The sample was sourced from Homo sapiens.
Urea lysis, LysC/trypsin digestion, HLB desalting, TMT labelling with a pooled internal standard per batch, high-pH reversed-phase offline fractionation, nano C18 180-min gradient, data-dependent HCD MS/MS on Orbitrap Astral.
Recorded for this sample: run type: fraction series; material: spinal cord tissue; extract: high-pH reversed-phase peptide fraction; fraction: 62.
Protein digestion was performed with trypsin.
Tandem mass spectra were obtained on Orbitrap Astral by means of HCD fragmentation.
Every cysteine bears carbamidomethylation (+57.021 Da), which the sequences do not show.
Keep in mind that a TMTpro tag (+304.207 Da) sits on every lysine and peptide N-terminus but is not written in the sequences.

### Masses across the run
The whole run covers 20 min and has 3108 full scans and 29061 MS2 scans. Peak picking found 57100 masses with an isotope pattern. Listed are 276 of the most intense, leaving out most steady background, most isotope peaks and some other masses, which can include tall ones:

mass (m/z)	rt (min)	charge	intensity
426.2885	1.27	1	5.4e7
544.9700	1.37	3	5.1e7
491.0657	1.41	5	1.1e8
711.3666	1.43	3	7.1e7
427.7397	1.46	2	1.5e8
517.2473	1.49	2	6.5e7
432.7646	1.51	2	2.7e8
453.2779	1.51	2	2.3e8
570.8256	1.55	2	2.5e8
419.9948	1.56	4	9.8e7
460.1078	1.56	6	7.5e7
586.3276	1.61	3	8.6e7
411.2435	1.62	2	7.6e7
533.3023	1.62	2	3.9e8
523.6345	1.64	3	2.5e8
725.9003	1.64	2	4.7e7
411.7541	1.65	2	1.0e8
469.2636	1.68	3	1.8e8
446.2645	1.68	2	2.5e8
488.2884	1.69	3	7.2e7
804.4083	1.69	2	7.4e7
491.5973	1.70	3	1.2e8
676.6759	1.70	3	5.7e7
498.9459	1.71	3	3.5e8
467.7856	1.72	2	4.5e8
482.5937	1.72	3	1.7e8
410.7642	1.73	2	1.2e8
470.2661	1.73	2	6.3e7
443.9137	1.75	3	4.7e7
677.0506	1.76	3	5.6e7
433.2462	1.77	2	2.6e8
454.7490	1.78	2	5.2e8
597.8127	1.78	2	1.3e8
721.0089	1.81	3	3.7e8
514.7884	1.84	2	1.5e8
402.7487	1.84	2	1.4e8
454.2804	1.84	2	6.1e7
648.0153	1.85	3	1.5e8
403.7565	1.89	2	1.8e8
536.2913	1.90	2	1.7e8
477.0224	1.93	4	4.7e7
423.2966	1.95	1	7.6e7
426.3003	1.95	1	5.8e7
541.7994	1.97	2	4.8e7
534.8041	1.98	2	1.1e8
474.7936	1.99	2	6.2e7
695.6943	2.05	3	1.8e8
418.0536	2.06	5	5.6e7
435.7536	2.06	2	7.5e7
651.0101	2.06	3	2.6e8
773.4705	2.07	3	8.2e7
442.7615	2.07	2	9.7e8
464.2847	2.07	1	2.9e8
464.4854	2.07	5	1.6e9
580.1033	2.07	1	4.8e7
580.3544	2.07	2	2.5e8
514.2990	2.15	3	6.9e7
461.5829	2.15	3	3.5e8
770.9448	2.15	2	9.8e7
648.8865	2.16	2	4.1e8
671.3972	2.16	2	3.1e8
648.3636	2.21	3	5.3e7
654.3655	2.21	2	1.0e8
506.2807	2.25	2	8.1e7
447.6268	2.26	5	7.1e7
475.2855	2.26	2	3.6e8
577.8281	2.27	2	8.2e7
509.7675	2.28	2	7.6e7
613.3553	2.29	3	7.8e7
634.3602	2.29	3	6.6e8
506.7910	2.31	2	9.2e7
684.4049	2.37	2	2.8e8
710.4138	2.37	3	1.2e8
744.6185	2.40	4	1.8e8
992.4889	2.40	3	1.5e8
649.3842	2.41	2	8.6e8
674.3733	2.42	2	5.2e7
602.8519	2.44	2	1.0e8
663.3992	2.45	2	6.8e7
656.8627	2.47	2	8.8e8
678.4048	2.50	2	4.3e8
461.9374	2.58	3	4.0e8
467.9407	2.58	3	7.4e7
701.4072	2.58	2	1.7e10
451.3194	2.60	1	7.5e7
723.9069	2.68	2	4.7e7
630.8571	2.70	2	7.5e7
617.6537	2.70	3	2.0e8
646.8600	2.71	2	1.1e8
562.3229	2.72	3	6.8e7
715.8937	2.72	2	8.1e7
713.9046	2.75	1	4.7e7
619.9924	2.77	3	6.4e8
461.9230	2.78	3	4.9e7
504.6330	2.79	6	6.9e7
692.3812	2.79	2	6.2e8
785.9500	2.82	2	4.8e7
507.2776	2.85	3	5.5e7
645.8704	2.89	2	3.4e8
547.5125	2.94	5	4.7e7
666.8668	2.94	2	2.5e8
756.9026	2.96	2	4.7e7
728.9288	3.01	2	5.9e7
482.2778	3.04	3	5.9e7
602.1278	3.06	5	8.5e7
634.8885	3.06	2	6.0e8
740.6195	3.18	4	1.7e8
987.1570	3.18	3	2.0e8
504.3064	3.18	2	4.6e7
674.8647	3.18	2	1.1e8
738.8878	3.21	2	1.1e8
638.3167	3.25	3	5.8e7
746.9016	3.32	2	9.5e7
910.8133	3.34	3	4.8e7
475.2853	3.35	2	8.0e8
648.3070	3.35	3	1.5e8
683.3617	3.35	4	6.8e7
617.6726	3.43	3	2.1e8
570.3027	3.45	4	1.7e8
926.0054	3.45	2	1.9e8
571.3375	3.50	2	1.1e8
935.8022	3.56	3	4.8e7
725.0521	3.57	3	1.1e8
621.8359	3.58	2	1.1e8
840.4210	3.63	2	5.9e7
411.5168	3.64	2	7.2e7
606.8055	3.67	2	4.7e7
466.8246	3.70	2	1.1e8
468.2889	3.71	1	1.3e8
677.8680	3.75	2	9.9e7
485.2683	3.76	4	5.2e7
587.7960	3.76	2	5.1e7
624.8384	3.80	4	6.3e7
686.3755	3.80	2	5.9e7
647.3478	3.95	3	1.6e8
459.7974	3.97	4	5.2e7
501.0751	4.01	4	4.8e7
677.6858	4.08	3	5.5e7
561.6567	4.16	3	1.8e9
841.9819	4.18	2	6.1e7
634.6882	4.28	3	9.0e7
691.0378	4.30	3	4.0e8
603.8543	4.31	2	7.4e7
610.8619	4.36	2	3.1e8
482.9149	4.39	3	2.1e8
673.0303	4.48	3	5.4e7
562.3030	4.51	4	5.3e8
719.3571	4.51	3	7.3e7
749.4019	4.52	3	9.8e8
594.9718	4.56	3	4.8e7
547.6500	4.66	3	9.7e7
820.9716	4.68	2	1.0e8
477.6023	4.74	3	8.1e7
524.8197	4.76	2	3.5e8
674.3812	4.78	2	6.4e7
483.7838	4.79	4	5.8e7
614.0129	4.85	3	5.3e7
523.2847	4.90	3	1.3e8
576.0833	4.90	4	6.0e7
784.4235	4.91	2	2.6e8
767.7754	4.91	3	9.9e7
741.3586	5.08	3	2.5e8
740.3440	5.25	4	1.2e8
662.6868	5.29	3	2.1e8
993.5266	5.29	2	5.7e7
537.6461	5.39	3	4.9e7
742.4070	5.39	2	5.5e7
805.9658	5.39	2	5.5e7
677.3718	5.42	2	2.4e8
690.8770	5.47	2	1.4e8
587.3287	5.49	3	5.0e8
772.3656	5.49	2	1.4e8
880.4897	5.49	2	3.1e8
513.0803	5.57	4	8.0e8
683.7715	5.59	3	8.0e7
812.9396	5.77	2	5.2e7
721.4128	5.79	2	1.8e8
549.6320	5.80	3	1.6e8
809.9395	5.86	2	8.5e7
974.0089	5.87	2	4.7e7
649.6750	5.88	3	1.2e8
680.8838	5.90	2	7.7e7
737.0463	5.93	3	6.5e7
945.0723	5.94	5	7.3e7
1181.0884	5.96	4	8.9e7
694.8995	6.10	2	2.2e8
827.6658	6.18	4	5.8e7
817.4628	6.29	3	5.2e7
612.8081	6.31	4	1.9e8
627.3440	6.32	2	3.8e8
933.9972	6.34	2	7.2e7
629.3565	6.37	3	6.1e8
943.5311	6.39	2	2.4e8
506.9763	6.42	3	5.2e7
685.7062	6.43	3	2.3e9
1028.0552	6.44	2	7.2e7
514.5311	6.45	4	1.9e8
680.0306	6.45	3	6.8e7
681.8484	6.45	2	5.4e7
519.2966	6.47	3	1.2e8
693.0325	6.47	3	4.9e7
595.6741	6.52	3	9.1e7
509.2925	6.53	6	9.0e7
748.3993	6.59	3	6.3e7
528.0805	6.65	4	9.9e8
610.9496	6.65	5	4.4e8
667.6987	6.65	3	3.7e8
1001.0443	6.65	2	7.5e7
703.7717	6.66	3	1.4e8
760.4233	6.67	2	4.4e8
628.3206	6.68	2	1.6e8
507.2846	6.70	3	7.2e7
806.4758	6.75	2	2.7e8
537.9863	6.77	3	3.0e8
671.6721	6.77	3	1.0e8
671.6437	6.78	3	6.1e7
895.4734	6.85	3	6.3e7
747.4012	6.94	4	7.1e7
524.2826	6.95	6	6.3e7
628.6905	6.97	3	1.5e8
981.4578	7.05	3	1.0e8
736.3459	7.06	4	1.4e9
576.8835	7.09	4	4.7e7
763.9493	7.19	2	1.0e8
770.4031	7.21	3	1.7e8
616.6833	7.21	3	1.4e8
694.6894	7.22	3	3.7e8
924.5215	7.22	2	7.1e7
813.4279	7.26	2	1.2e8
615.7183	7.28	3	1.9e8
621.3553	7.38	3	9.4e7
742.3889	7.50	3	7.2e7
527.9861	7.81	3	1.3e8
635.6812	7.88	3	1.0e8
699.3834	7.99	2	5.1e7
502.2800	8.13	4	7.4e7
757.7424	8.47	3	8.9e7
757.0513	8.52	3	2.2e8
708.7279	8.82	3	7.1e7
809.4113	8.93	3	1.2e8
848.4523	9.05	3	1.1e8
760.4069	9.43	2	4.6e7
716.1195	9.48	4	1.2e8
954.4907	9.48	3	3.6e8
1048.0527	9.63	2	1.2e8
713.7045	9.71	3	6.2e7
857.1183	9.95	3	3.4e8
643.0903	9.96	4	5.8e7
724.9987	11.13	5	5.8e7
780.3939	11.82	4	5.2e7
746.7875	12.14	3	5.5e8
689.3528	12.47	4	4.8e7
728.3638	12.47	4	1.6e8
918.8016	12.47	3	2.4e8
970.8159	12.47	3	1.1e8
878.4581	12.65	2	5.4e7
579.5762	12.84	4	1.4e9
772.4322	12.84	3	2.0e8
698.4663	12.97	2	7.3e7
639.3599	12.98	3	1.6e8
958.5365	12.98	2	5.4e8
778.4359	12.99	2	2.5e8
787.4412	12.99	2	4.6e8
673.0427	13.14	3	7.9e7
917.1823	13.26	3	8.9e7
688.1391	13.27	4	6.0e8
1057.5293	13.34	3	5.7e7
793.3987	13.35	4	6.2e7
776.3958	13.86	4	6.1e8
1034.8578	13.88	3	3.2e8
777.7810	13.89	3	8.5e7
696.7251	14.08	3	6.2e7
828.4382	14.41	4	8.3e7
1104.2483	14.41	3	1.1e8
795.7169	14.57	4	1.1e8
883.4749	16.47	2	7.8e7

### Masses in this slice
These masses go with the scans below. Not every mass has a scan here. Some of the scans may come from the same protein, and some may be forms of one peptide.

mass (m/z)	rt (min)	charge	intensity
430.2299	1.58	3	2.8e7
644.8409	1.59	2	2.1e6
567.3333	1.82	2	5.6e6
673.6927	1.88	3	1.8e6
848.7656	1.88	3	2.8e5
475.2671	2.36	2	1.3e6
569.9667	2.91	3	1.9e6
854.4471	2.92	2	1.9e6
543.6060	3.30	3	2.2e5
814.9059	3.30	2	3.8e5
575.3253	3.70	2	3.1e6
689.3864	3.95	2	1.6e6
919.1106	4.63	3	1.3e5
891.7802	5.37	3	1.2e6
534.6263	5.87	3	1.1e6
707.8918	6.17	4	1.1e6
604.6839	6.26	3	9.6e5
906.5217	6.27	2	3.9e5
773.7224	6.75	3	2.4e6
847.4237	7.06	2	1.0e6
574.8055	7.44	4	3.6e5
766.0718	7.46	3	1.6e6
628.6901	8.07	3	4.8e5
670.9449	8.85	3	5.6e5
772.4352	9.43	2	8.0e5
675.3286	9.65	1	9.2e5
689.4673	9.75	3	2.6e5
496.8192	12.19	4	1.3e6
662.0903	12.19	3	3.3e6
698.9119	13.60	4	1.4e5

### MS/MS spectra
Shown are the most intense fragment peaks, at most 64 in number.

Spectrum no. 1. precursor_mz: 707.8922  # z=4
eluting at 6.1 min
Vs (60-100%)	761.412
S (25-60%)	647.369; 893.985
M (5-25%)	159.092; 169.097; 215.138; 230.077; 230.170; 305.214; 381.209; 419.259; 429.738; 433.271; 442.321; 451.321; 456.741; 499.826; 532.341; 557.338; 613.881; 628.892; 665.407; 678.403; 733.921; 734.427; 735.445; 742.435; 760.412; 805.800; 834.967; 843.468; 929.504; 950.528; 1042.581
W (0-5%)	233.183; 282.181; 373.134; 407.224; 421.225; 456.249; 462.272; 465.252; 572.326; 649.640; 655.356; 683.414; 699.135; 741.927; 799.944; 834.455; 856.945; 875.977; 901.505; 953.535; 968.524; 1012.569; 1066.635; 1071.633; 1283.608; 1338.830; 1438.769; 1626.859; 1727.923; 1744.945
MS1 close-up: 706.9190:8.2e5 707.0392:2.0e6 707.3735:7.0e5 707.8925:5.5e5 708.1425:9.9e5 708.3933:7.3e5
Match: GGIDNPAITSDQELDDKK - 99%
Explained peaks: {"169.097": "int PA", "215.138": "int IT", "230.077": "int DN", "282.181": "int PAI", "305.214": "tag ion", "373.134": "int DQE", "419.259": "b2", "442.321": "y2++", "451.321": "y1", "499.826": "y3++", "532.341": "b3", "557.338": "y4++", "613.881": "y5++", "647.369": "b4", "678.403": "y6++", "733.921": "y7-NH3++", "734.427": "y7-NH3++ iso1", "742.435": "y7++", "761.412": "b5", "799.944": "y8++", "834.455": "y9-H2O++", "843.468": "y9++", "893.985": "y10++", "901.505": "a7", "929.504": "b7", "950.528": "y11++", "1042.581": "b8"}

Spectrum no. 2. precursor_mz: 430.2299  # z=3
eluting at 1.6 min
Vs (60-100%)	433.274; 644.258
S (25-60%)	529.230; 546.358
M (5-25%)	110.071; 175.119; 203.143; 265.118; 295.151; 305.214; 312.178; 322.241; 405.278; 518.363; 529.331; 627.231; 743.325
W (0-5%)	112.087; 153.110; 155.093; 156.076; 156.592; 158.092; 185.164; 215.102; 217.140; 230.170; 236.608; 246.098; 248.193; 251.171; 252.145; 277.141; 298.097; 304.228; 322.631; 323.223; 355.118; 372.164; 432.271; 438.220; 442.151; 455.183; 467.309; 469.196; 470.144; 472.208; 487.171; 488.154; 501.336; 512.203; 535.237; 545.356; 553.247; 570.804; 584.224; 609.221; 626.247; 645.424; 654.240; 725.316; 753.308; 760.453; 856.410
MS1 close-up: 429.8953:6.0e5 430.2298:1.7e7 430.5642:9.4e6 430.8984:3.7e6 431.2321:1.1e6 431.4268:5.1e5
Match: QLVDGCHR - 99%
Explained peaks: {"110.071": "imm. H", "112.087": "imm. R-NH3", "156.592": "y2++", "158.092": "y1-NH3", "175.119": "y1", "215.102": "int VD", "236.608": "y3++", "265.118": "y4++", "295.151": "y2-NH3", "298.097": "int CH", "305.214": "tag ion", "312.178": "y2", "322.631": "y5++", "355.118": "int GCH", "372.164": "y6++", "405.278": "a1", "433.274": "b1", "455.183": "y3-NH3", "470.144": "int DGCH", "472.208": "y3", "512.203": "y4-NH3", "518.363": "a2", "529.230": "y4", "529.331": "b2-NH3", "546.358": "b2", "626.247": "y5-H2O", "627.231": "y5-NH3", "644.258": "y5", "645.424": "b3", "725.316": "y6-H2O", "743.325": "y6", "760.453": "b4", "856.410": "y7"}

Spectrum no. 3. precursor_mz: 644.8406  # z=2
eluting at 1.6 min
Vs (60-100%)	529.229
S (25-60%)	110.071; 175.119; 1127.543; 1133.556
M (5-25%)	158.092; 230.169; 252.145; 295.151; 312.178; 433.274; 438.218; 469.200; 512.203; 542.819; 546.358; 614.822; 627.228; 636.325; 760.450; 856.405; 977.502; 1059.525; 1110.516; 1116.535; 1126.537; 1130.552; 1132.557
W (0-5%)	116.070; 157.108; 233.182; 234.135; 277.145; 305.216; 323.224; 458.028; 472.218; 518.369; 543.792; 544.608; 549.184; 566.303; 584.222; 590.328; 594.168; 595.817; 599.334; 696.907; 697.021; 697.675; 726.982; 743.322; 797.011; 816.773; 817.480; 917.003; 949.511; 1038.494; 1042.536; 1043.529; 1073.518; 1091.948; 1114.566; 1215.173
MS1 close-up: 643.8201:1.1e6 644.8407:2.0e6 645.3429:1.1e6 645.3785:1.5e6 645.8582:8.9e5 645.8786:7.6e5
Same neutral mass as scan 2, in a different charge state and at about the same time. The peaks in common include that scan's b2, b4, y1, y2, y3, y4, y6 and y7.
Match: QLVDGCHR - 99%
Explained peaks: {"110.071": "imm. H", "157.108": "y1-H2O", "158.092": "y1-NH3", "175.119": "y1", "295.151": "y2-NH3", "305.216": "tag ion", "312.178": "y2", "433.274": "b1", "472.218": "y3", "512.203": "y4-NH3", "518.369": "a2", "529.229": "y4", "546.358": "b2", "627.228": "y5-NH3", "636.325": "parent-NH3++", "743.322": "y6", "760.450": "b4", "817.480": "b5", "856.405": "y7", "949.511": "a6", "977.502": "b6", "1114.566": "b7"}

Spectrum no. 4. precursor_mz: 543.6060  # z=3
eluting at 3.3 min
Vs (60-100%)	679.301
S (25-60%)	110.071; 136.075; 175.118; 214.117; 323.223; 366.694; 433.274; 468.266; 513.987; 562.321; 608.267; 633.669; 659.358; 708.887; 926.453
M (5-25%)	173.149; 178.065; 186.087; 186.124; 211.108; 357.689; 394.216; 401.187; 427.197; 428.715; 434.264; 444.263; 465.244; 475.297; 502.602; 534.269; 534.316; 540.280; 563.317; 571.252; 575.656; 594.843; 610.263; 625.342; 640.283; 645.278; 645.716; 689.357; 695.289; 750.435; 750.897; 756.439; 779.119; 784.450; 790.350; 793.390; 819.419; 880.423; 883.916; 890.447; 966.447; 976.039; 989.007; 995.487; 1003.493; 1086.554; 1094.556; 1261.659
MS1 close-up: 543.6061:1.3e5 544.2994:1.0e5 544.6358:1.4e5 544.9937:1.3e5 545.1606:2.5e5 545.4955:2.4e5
Match: QETSSLACCLR - 99%
Explained peaks: {"175.118": "y1", "433.274": "b1", "534.316": "a2", "562.321": "b2", "608.267": "y4", "679.301": "y5", "819.419": "b5-H2O", "966.447": "y8"}

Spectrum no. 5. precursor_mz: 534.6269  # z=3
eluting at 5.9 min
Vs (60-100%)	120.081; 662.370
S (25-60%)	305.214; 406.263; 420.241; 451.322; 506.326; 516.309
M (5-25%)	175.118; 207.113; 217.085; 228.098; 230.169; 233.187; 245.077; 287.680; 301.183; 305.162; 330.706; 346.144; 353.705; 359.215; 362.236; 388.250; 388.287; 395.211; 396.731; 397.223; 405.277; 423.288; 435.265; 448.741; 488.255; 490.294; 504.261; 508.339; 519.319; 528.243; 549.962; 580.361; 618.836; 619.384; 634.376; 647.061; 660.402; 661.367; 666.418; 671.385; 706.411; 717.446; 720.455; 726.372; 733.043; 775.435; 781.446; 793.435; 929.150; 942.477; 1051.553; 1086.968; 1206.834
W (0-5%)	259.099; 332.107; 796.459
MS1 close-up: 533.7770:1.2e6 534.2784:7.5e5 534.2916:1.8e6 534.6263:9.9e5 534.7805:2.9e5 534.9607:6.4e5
Match: DLEFSDT[Dehydrated]GK - 55% / DLEFSD[Dehydrated]TGK - 25% / DLEFS[Dehydrated]DTGK - 5%
Explained peaks, taking the likeliest candidate: {"120.081": "imm. F", "287.680": "y3-NH3++", "305.214": "tag ion", "353.705": "y4++", "397.223": "y5++", "420.241": "b1", "451.322": "y1", "508.339": "y2", "634.376": "a3", "662.370": "b3", "706.411": "y4", "775.435": "y5-H2O", "793.435": "y5", "1051.553": "y7-H2O"}

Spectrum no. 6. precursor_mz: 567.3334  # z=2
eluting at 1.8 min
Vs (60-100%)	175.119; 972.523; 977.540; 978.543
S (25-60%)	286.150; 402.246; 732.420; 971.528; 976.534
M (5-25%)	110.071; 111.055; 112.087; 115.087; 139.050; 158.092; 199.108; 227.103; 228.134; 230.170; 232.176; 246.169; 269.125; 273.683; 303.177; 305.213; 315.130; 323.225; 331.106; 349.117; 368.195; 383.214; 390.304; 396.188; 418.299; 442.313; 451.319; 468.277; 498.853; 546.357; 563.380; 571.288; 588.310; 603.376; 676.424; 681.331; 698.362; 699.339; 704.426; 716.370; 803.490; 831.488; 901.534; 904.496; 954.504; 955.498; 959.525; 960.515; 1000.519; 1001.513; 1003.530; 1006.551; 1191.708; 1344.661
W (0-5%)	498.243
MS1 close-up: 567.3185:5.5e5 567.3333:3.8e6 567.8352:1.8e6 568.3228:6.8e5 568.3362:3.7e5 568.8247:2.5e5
Match: LQGEVQR - 99%
Explained peaks: {"112.087": "imm. R-NH3", "158.092": "y1-NH3", "175.119": "y1", "286.150": "y2-NH3", "303.177": "y2", "305.213": "tag ion", "315.130": "int QGE", "390.304": "a1", "402.246": "y3", "418.299": "b1", "546.357": "b2", "571.288": "y5-NH3", "588.310": "y5", "603.376": "b3", "698.362": "y6-H2O", "699.339": "y6-NH3", "704.426": "a4", "716.370": "y6", "732.420": "b4", "803.490": "a5", "831.488": "b5"}

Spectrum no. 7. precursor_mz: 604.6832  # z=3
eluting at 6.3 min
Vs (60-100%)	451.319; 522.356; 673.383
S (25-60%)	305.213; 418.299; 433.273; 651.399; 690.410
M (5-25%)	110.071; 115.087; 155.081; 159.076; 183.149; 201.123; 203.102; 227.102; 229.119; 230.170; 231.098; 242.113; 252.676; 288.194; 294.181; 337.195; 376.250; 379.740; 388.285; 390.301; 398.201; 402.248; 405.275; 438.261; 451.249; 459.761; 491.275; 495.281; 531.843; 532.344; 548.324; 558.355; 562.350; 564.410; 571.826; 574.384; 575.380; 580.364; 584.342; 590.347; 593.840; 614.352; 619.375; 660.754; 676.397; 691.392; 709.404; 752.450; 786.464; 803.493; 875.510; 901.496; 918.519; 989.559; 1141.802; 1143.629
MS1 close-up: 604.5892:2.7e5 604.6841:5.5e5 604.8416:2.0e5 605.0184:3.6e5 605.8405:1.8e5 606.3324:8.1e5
Match: IR[Deamidated]DIDAATEAK - 90%
Explained peaks: {"201.123": "int DI-CO", "203.102": "int TE-CO", "229.119": "int DI", "231.098": "int TE", "288.194": "b2++", "305.213": "tag ion", "337.195": "b3-NH3++", "390.301": "a1", "402.248": "b4++", "418.299": "b1", "451.249": "b5-NH3++", "451.319": "y1", "459.761": "b5++", "495.281": "b6++", "522.356": "y2", "558.355": "b2-NH3", "575.380": "b2", "651.399": "y3", "673.383": "b3-NH3", "690.410": "b3", "752.450": "y4", "786.464": "b4-NH3", "803.493": "b4", "901.496": "b5-NH3", "918.519": "b5", "989.559": "b6", "1143.629": "b8-H2O"}

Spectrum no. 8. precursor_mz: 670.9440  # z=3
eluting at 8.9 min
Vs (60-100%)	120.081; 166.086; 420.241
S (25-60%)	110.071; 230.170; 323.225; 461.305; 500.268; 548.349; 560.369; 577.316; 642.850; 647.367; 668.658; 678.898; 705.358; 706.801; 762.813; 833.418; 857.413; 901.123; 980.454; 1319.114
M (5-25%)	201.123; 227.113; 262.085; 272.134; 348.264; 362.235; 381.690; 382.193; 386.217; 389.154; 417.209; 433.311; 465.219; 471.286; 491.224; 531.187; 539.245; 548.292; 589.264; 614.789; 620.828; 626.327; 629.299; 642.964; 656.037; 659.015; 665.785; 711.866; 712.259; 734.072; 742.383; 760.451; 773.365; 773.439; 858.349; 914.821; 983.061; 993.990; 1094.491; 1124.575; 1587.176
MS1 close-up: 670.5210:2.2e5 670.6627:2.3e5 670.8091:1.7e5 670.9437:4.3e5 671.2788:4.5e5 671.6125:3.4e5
Match: DPGMGAM[Oxidation]GGM[Oxidation]GGGMGGGMF - 70% / DPGMGAM[Oxidation]GGMGGGM[Oxidation]GGGMF - 10% / DPGMGAM[Oxidation]GGMGGGMGGGM[Oxidation]F - 5%
Explained peaks, taking the likeliest candidate: {"120.081": "imm. F", "166.086": "y1", "262.085": "int M[Oxidation]GG", "420.241": "b1", "705.358": "b4", "833.418": "b6", "980.454": "b7", "1094.491": "b9"}

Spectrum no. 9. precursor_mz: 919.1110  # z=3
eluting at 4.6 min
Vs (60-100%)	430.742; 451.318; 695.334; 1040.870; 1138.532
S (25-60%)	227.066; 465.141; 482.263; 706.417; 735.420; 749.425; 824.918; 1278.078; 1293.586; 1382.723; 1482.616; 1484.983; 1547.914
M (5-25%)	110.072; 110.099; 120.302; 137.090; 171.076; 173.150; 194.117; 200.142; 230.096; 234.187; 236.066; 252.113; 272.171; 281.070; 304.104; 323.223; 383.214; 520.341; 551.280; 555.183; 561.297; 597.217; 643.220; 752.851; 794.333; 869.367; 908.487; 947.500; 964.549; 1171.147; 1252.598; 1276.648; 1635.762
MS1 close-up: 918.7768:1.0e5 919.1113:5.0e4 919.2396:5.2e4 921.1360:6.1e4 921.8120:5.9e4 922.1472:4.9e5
Match: MDVVGTGQCHNIPCEEGDK selected as M+1 - 75%
Explained peaks: {"110.072": "imm. H", "451.318": "y1", "551.280": "b2", "695.334": "b10++", "749.425": "b4", "1138.532": "y7", "1252.598": "b9"}

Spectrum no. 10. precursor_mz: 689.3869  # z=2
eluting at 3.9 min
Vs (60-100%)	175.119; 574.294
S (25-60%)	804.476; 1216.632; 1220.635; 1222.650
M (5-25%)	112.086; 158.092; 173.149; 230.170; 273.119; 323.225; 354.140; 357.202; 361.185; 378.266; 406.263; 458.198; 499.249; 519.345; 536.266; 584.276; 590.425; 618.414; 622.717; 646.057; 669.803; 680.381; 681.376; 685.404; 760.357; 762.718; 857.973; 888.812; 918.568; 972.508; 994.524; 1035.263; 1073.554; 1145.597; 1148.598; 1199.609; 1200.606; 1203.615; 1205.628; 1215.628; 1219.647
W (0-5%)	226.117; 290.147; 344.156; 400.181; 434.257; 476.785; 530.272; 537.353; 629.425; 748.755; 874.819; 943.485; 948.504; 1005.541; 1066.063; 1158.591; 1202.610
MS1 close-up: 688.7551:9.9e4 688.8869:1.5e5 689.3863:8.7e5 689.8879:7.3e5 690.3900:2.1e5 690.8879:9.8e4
Match: TLVADVNADR - 99%
Explained peaks: {"112.086": "imm. R-NH3", "158.092": "y1-NH3", "175.119": "y1", "273.119": "y2-NH3", "290.147": "y2", "344.156": "y3-NH3", "361.185": "y3", "378.266": "a1", "400.181": "int ADVN", "406.263": "b1", "458.198": "y4-NH3", "519.345": "b2", "574.294": "y5", "590.425": "a3", "618.414": "b3", "680.381": "parent-H2O++", "760.357": "y7", "804.476": "b5", "972.508": "y9"}

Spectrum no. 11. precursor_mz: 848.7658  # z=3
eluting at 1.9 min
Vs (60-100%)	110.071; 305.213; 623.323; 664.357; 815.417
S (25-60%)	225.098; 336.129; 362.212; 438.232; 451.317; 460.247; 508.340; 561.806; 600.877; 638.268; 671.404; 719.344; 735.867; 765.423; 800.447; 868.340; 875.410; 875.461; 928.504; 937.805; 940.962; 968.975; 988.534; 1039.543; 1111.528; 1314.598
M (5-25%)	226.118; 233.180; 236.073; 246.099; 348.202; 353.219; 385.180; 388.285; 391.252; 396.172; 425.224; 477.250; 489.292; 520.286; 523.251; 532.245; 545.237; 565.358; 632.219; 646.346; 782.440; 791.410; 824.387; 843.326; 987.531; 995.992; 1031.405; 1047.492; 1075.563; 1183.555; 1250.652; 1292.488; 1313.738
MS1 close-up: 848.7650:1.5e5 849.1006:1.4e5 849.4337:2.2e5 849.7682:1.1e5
Match: GSSQPNLSTSHSEQEYGK - 99%
Explained peaks: {"110.071": "imm. H", "305.213": "tag ion", "451.317": "y1", "508.340": "y2", "646.346": "b4-H2O", "664.357": "b4", "671.404": "y3", "735.867": "b12-NH3++", "782.440": "y4-H2O", "800.447": "y4", "875.461": "b6", "928.504": "y5", "940.962": "y14++", "988.534": "b7", "995.992": "y15-H2O++", "1039.543": "y6-H2O", "1047.492": "b17++", "1075.563": "b8"}

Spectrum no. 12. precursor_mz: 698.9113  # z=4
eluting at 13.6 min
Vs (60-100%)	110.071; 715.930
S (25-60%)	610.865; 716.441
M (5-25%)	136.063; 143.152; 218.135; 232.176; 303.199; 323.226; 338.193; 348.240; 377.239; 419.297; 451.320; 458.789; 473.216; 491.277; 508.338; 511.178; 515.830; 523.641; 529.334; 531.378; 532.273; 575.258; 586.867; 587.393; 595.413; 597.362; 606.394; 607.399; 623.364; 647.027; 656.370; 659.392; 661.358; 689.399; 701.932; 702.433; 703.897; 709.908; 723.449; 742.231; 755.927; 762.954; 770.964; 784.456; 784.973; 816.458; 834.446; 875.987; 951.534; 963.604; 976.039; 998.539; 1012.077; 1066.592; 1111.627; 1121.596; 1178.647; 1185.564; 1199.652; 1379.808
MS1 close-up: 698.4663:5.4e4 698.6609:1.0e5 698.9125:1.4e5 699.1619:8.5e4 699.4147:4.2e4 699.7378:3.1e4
Match: not identified

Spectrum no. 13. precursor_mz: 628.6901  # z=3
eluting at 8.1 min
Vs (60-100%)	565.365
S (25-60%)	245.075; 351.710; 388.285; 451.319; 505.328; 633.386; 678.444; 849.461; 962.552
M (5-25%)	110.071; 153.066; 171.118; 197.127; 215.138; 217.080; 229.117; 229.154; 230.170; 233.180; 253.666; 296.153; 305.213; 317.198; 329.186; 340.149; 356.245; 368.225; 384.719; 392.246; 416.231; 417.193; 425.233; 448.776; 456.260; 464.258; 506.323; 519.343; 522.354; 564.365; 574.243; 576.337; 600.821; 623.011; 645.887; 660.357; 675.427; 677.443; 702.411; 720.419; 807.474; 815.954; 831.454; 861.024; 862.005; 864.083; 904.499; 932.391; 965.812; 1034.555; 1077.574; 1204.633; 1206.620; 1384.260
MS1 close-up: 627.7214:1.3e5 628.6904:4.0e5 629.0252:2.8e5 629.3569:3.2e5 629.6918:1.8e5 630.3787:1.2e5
Match: SLQSELDEINK - 99%
Explained peaks: {"217.080": "int SE", "229.117": "int LD", "245.075": "int DE", "305.213": "tag ion", "392.246": "b1", "451.319": "y1", "505.328": "b2", "565.365": "y2", "623.011": "parent-NH3+++", "633.386": "b3", "678.444": "y3", "702.411": "b4-H2O", "720.419": "b4", "831.454": "b5-H2O", "849.461": "b5", "904.499": "y5-H2O", "962.552": "b6", "1077.574": "b7", "1206.620": "b8"}

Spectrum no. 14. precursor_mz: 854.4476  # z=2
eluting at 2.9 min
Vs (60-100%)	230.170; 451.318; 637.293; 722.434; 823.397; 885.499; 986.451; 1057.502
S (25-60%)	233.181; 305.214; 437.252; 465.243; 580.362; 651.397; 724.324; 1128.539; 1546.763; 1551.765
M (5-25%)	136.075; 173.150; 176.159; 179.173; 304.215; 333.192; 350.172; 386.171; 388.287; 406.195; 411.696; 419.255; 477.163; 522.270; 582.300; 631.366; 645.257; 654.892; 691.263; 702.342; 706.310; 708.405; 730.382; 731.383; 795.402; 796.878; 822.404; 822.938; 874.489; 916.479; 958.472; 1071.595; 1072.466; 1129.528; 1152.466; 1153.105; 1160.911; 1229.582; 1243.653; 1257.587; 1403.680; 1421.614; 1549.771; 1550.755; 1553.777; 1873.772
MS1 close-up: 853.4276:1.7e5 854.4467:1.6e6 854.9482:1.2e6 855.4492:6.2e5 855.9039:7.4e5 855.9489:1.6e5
Match: CGDSVYAAEK - 99%
Explained peaks: {"136.075": "imm. Y", "305.214": "tag ion", "350.172": "int SVY", "437.252": "a1", "451.318": "y1", "465.243": "b1", "522.270": "b2", "580.362": "y2", "637.293": "b3", "651.397": "y3", "706.310": "b4-H2O", "722.434": "y4", "724.324": "b4", "795.402": "a5", "823.397": "b5", "885.499": "y5", "986.451": "b6", "1057.502": "b7", "1071.595": "y7", "1128.539": "b8", "1229.582": "a9", "1243.653": "y9", "1257.587": "b9"}

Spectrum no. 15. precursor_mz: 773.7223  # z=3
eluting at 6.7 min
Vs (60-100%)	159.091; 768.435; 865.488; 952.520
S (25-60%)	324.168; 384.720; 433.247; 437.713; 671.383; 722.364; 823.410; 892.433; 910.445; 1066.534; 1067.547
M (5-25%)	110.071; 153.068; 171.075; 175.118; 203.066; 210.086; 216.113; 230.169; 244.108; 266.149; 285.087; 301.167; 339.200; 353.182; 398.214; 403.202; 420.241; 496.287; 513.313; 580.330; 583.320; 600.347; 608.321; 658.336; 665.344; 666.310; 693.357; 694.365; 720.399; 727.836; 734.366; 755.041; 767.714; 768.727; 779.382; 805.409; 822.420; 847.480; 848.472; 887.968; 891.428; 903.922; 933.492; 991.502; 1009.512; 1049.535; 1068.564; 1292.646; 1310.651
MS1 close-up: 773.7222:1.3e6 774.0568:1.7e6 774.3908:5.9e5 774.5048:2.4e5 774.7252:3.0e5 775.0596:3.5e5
Match: N[Deamidated]STGGTSVGWDSPPASPLQR - 99%
Explained peaks: {"159.091": "imm. W", "175.118": "y1", "203.066": "int DS", "216.113": "int GW-CO", "244.108": "int GW", "266.149": "int PPA", "339.200": "int PLQ", "353.182": "int SPPA", "384.720": "y7++", "420.241": "b1", "433.247": "y8++", "496.287": "y4-NH3", "513.313": "y4", "580.330": "a3", "583.320": "y5-NH3", "600.347": "y5", "608.321": "b3", "665.344": "b4", "671.383": "y6", "694.365": "a5", "722.364": "b5", "767.714": "parent-H2O+++", "768.435": "y7", "823.410": "b6", "847.480": "y8-H2O", "865.488": "y8", "892.433": "b7-H2O", "910.445": "b7", "952.520": "y9", "991.502": "b8-H2O", "1009.512": "b8", "1049.535": "y10-H2O", "1066.534": "b9", "1067.547": "y10", "1292.646": "y12-H2O", "1310.651": "y12"}

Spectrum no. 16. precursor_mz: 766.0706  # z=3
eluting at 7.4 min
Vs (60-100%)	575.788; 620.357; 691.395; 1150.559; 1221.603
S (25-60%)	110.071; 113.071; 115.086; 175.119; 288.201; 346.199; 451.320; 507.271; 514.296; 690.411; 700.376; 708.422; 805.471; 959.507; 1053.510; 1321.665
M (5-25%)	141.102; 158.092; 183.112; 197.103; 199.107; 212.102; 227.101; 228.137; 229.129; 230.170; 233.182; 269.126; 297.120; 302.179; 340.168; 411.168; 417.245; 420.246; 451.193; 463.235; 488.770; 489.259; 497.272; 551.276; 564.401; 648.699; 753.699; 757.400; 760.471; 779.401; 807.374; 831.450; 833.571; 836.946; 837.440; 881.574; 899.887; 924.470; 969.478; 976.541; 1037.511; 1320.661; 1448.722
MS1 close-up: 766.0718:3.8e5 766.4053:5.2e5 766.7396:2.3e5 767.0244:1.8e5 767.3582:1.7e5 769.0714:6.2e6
Match: DSIARQ[Deamidated]VAPESHWPELR - 90%
Explained peaks: {"110.071": "imm. H", "158.092": "y1-NH3", "175.119": "y1", "199.107": "int PE-CO", "227.101": "int PE", "288.201": "y2", "417.245": "y3", "420.246": "b1", "451.193": "int PESH", "488.770": "b6++", "489.259": "b2-H2O", "497.272": "y4-NH3", "507.271": "b2", "514.296": "y4", "575.788": "y9++", "620.357": "b3", "691.395": "b4", "700.376": "y5", "837.440": "y6", "924.470": "y7", "959.507": "b6-NH3", "976.541": "b6", "1053.510": "y8", "1150.559": "y9", "1221.603": "y10", "1320.661": "y11"}

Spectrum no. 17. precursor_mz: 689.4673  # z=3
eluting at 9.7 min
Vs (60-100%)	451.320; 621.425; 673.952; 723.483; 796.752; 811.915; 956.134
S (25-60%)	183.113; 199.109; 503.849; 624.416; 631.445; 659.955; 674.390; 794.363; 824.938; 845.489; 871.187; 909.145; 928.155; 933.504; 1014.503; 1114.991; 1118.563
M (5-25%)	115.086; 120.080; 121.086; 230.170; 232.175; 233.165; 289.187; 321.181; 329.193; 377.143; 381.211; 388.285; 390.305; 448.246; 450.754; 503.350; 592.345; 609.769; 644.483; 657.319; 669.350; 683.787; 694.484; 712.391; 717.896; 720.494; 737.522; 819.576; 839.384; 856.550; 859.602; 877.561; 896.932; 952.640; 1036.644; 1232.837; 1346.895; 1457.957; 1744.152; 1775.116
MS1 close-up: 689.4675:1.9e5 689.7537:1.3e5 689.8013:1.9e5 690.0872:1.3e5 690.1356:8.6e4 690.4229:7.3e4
Match: LKVGLQVVAVK - 99%
Explained peaks: {"390.305": "a1", "451.320": "y1", "503.849": "b4++", "621.425": "y3", "624.416": "b6++", "673.952": "b7++", "683.787": "parent-NH3+++", "720.494": "y4", "723.483": "b8++", "819.576": "y5", "1346.895": "b7"}

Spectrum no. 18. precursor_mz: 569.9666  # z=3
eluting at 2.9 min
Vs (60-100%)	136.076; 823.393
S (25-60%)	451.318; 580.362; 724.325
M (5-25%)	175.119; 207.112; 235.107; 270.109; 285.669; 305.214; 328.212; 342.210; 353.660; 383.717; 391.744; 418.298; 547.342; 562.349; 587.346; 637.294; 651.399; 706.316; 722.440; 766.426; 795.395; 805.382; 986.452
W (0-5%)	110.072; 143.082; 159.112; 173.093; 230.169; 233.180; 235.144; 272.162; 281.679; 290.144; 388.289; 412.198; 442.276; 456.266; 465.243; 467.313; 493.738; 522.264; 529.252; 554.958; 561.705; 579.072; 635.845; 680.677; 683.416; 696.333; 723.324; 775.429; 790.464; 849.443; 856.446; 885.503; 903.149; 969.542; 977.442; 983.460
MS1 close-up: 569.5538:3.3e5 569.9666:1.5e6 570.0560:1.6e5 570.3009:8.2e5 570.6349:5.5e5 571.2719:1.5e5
The same neutral mass as scan 14, in a different charge state and at about the same time. Recurring here: that scan's b4, b5, b6, y1, y2, y3, y4 and y5.
Match: CGDSVYAAEK - 99%
Explained peaks: {"136.076": "imm. Y", "143.082": "int AA", "207.112": "int YA-CO", "235.107": "int YA", "281.679": "y2-H2O++", "305.214": "tag ion", "451.318": "y1", "465.243": "b1", "522.264": "b2", "562.349": "y2-H2O", "580.362": "y2", "637.294": "b3", "651.399": "y3", "696.333": "a4", "706.316": "b4-H2O", "722.440": "y4", "724.325": "b4", "795.395": "a5", "805.382": "b5-H2O", "823.393": "b5", "885.503": "y5", "986.452": "b6"}

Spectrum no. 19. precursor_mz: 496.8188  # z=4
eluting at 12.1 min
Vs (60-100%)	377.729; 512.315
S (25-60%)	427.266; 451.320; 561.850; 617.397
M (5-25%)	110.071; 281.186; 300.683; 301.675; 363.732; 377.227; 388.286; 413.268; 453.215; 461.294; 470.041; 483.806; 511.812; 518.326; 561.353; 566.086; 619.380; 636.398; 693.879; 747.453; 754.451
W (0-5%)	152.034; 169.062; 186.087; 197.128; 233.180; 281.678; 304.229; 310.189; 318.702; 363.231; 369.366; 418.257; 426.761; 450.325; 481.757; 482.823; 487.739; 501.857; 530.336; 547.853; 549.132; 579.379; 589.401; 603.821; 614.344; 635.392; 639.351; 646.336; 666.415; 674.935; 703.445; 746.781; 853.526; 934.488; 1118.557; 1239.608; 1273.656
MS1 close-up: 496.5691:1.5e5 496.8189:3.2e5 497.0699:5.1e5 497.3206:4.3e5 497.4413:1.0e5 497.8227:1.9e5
Match: VNVHVLGVLLGQK - 99%
Explained peaks: {"110.071": "imm. H", "186.087": "int GQ", "281.678": "y2-NH3++", "310.189": "y3-NH3++", "318.702": "y3++", "377.729": "b4++", "418.257": "b5-H2O++", "427.266": "b5++", "451.320": "y1", "483.806": "b6++", "512.315": "b7++", "518.326": "b2", "561.850": "b8++", "579.379": "y2", "589.401": "a3", "617.397": "b3", "619.380": "y3-NH3", "636.398": "y3", "666.415": "b10-NH3++", "674.935": "b10++", "703.445": "b11++", "754.451": "b4", "853.526": "b5"}

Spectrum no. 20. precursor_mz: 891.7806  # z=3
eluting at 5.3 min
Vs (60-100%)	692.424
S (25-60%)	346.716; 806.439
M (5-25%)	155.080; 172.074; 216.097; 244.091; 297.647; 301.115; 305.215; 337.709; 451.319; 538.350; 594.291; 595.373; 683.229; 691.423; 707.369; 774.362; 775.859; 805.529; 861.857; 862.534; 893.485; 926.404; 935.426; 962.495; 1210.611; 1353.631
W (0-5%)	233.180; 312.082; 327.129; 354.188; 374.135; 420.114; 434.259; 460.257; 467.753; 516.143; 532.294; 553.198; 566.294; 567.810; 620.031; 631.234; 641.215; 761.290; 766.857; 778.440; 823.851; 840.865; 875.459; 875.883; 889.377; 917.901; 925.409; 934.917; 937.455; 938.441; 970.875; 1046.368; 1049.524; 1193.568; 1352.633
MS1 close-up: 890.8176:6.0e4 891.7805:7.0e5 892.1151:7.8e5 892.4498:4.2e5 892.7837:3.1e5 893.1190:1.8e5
Match: ECLVSSSGNDNTENGLPGSK - 99%
Explained peaks: {"155.080": "int PG", "216.097": "int NT", "244.091": "int EN", "301.115": "int ENG", "305.215": "tag ion", "337.709": "y4-H2O++", "346.716": "y4++", "434.259": "b1", "451.319": "y1", "538.350": "y2", "566.294": "a2", "594.291": "b2", "595.373": "y3", "692.424": "y4", "707.369": "b3", "778.440": "a4", "806.439": "b4", "862.534": "y6", "875.459": "b5-H2O", "893.485": "b5", "962.495": "b6-H2O", "1049.524": "b7-H2O", "1353.631": "b10"}

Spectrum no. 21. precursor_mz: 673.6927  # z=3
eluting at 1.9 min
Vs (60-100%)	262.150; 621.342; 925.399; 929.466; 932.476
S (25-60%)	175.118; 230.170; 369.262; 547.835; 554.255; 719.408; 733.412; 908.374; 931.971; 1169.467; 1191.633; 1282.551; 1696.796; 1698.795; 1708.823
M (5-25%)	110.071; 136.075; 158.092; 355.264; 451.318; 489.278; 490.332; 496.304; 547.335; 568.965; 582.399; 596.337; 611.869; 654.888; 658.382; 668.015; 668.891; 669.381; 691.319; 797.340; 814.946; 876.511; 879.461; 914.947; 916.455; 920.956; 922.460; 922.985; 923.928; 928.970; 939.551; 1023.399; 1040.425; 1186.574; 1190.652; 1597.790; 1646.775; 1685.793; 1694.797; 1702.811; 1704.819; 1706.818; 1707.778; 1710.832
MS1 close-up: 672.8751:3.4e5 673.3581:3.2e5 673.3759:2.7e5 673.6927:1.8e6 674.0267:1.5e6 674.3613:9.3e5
Match: KLEDQNEYESR - 99%
Explained peaks: {"136.075": "imm. Y", "158.092": "y1-NH3", "175.118": "y1", "262.150": "y2", "369.262": "b1++", "547.835": "b4++", "554.255": "y4", "611.869": "b5++", "668.015": "parent-NH3+++", "668.891": "b6++", "733.412": "b7++", "797.340": "y6", "814.946": "b8++", "879.461": "b9++", "908.374": "y7-NH3", "922.985": "b10++", "925.399": "y7", "1023.399": "y8-NH3", "1040.425": "y8", "1169.467": "y9", "1282.551": "y10"}

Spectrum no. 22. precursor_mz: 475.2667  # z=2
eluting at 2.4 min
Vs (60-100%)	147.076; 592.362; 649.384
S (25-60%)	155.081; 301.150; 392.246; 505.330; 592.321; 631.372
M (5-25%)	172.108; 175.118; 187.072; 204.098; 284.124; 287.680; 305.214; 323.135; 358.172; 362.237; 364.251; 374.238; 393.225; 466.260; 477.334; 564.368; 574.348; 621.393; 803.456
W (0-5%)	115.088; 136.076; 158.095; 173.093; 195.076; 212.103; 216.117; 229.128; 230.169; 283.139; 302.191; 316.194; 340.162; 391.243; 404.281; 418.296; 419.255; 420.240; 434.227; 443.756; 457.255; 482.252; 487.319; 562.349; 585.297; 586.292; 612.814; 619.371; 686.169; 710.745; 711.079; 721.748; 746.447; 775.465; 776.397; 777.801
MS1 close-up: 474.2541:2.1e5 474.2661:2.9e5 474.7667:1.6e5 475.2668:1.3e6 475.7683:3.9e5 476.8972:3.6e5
Match: SLSGPGQ - 99%
Explained peaks: {"147.076": "y1", "155.081": "int GP", "187.072": "y2-NH3", "204.098": "y2", "212.103": "int GPG", "283.139": "y3-H2O", "284.124": "y3-NH3", "301.150": "y3", "305.214": "tag ion", "340.162": "y4-H2O", "358.172": "y4", "364.251": "a1", "392.246": "b1", "466.260": "parent-H2O++", "477.334": "a2", "487.319": "b2-H2O", "505.330": "b2", "564.368": "a3", "574.348": "b3-H2O", "592.362": "b3", "621.393": "a4", "631.372": "b4-H2O", "649.384": "b4", "775.465": "a6", "803.456": "b6"}

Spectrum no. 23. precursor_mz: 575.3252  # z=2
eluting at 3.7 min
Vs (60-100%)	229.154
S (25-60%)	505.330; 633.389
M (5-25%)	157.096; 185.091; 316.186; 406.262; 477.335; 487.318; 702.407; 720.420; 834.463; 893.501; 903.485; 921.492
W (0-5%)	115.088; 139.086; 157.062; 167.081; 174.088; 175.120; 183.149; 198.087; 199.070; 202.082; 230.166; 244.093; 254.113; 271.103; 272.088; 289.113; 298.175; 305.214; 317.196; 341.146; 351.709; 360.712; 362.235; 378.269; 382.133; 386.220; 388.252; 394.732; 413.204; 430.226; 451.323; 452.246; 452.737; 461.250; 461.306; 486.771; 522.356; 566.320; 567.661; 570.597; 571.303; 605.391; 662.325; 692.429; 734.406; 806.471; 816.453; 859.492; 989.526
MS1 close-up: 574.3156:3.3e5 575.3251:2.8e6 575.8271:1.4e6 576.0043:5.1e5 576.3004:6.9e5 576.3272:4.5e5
Match: TVQSNSPI - 99%
Explained peaks: {"157.096": "int SP-CO", "167.081": "int SP-H2O", "174.088": "int SN-CO", "185.091": "int SP", "202.082": "int SN", "229.154": "y2", "271.103": "int SNS-H2O", "289.113": "int SNS", "298.175": "y3-H2O", "305.214": "tag ion", "316.186": "y3", "378.269": "a1", "406.262": "b1", "413.204": "y4-NH3", "430.226": "y4", "477.335": "a2", "487.318": "b2-H2O", "505.330": "b2", "566.320": "parent-H2O++", "605.391": "a3", "633.389": "b3", "692.429": "a4", "702.407": "b4-H2O", "720.420": "b4", "806.471": "a5", "816.453": "b5-H2O", "834.463": "b5", "893.501": "a6", "903.485": "b6-H2O", "921.492": "b6"}

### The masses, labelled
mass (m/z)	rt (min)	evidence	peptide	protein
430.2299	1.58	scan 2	QLVDGCHR	SNTA1
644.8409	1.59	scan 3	QLVDGCHR	SNTA1
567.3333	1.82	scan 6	LQGEVQR	VAPB
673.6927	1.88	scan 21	KLEDQNEYESR	OSBPL9
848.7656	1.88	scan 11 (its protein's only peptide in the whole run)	GSSQPNLSTSHSEQEYGK	EPN2 (rests on one peptide)
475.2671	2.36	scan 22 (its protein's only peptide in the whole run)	SLSGPGQ	ARPC3 (rests on one peptide)
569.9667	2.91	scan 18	CGDSVYAAEK	CSRP2
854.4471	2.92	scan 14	CGDSVYAAEK	CSRP2
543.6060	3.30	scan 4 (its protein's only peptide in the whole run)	QETSSLACCLR	ARFGEF2 (rests on one peptide)
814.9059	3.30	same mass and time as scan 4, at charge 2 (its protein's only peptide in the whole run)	QETSSLACCLR	ARFGEF2 (rests on one peptide)
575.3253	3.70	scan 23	TVQSNSPI	VAPB
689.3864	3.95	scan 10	TLVADVNADR	IFI16
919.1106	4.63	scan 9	MDVVGTGQCHNIPCEEGDK selected as M+1 (uncertain)	IFI16, if the peptide is right
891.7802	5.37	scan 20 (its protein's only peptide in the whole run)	ECLVSSSGNDNTENGLPGSK	SCN4B (rests on one peptide)
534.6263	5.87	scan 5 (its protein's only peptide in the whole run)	DLEFSDT[Dehydrated]GK (site uncertain)	SCN4B (rests on one peptide)
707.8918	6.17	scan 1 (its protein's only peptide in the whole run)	GGIDNPAITSDQELDDKK	ARHGAP5 (rests on one peptide)
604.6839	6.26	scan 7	IR[Deamidated]DIDAATEAK	OSBPL9
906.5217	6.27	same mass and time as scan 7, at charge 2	IR[Deamidated]DIDAATEAK	OSBPL9
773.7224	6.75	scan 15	N[Deamidated]STGGTSVGWDSPPASPLQR	SNTA1
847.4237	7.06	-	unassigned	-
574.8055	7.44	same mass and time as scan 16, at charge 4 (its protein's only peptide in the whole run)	DSIARQ[Deamidated]VAPESHWPELR	MVD (rests on one peptide)
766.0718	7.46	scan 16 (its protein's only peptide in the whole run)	DSIARQ[Deamidated]VAPESHWPELR	MVD (rests on one peptide)
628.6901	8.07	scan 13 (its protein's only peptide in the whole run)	SLQSELDEINK	OCLN (rests on one peptide)
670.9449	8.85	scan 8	DPGMGAM[Oxidation]GGM[Oxidation]GGGMGGGMF (site uncertain)	HSPD1
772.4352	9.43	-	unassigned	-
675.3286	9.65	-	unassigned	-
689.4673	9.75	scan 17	LKVGLQVVAVK	HSPD1
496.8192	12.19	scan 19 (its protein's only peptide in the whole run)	VNVHVLGVLLGQK	SKIC3 (rests on one peptide)
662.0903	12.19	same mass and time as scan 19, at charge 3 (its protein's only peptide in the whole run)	VNVHVLGVLLGQK	SKIC3 (rests on one peptide)
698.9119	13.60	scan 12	unassigned	-

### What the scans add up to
- Scans 2, 3 and 15: 2 peptides of Alpha-1-syntrophin (SNTA1, Q13424). These scans cover residues 178-197 and 395-402 of its 505 residues.
- Scans 5 and 20: 2 peptides of Sodium channel regulatory subunit beta-4 (SCN4B, Q8IWT1). These scans cover residues 120-128 and 200-219 of its 228 residues.
- Scans 6 and 23: 2 peptides of Vesicle-associated membrane protein-associated protein B/C (VAPB, O95292). These scans cover residues 176-182 and 201-208 of its 243 residues.
- Scans 7 and 21: 2 peptides of Oxysterol-binding protein-related protein 9 (OSBPL9, Q96SU4). These scans cover residues 656-666 and 678-688 of its 736 residues.
- Scans 8 and 17: 2 peptides of 60 kDa heat shock protein, mitochondrial (HSPD1, P10809). These scans cover residues 291-301 and 555-573 of its 573 residues.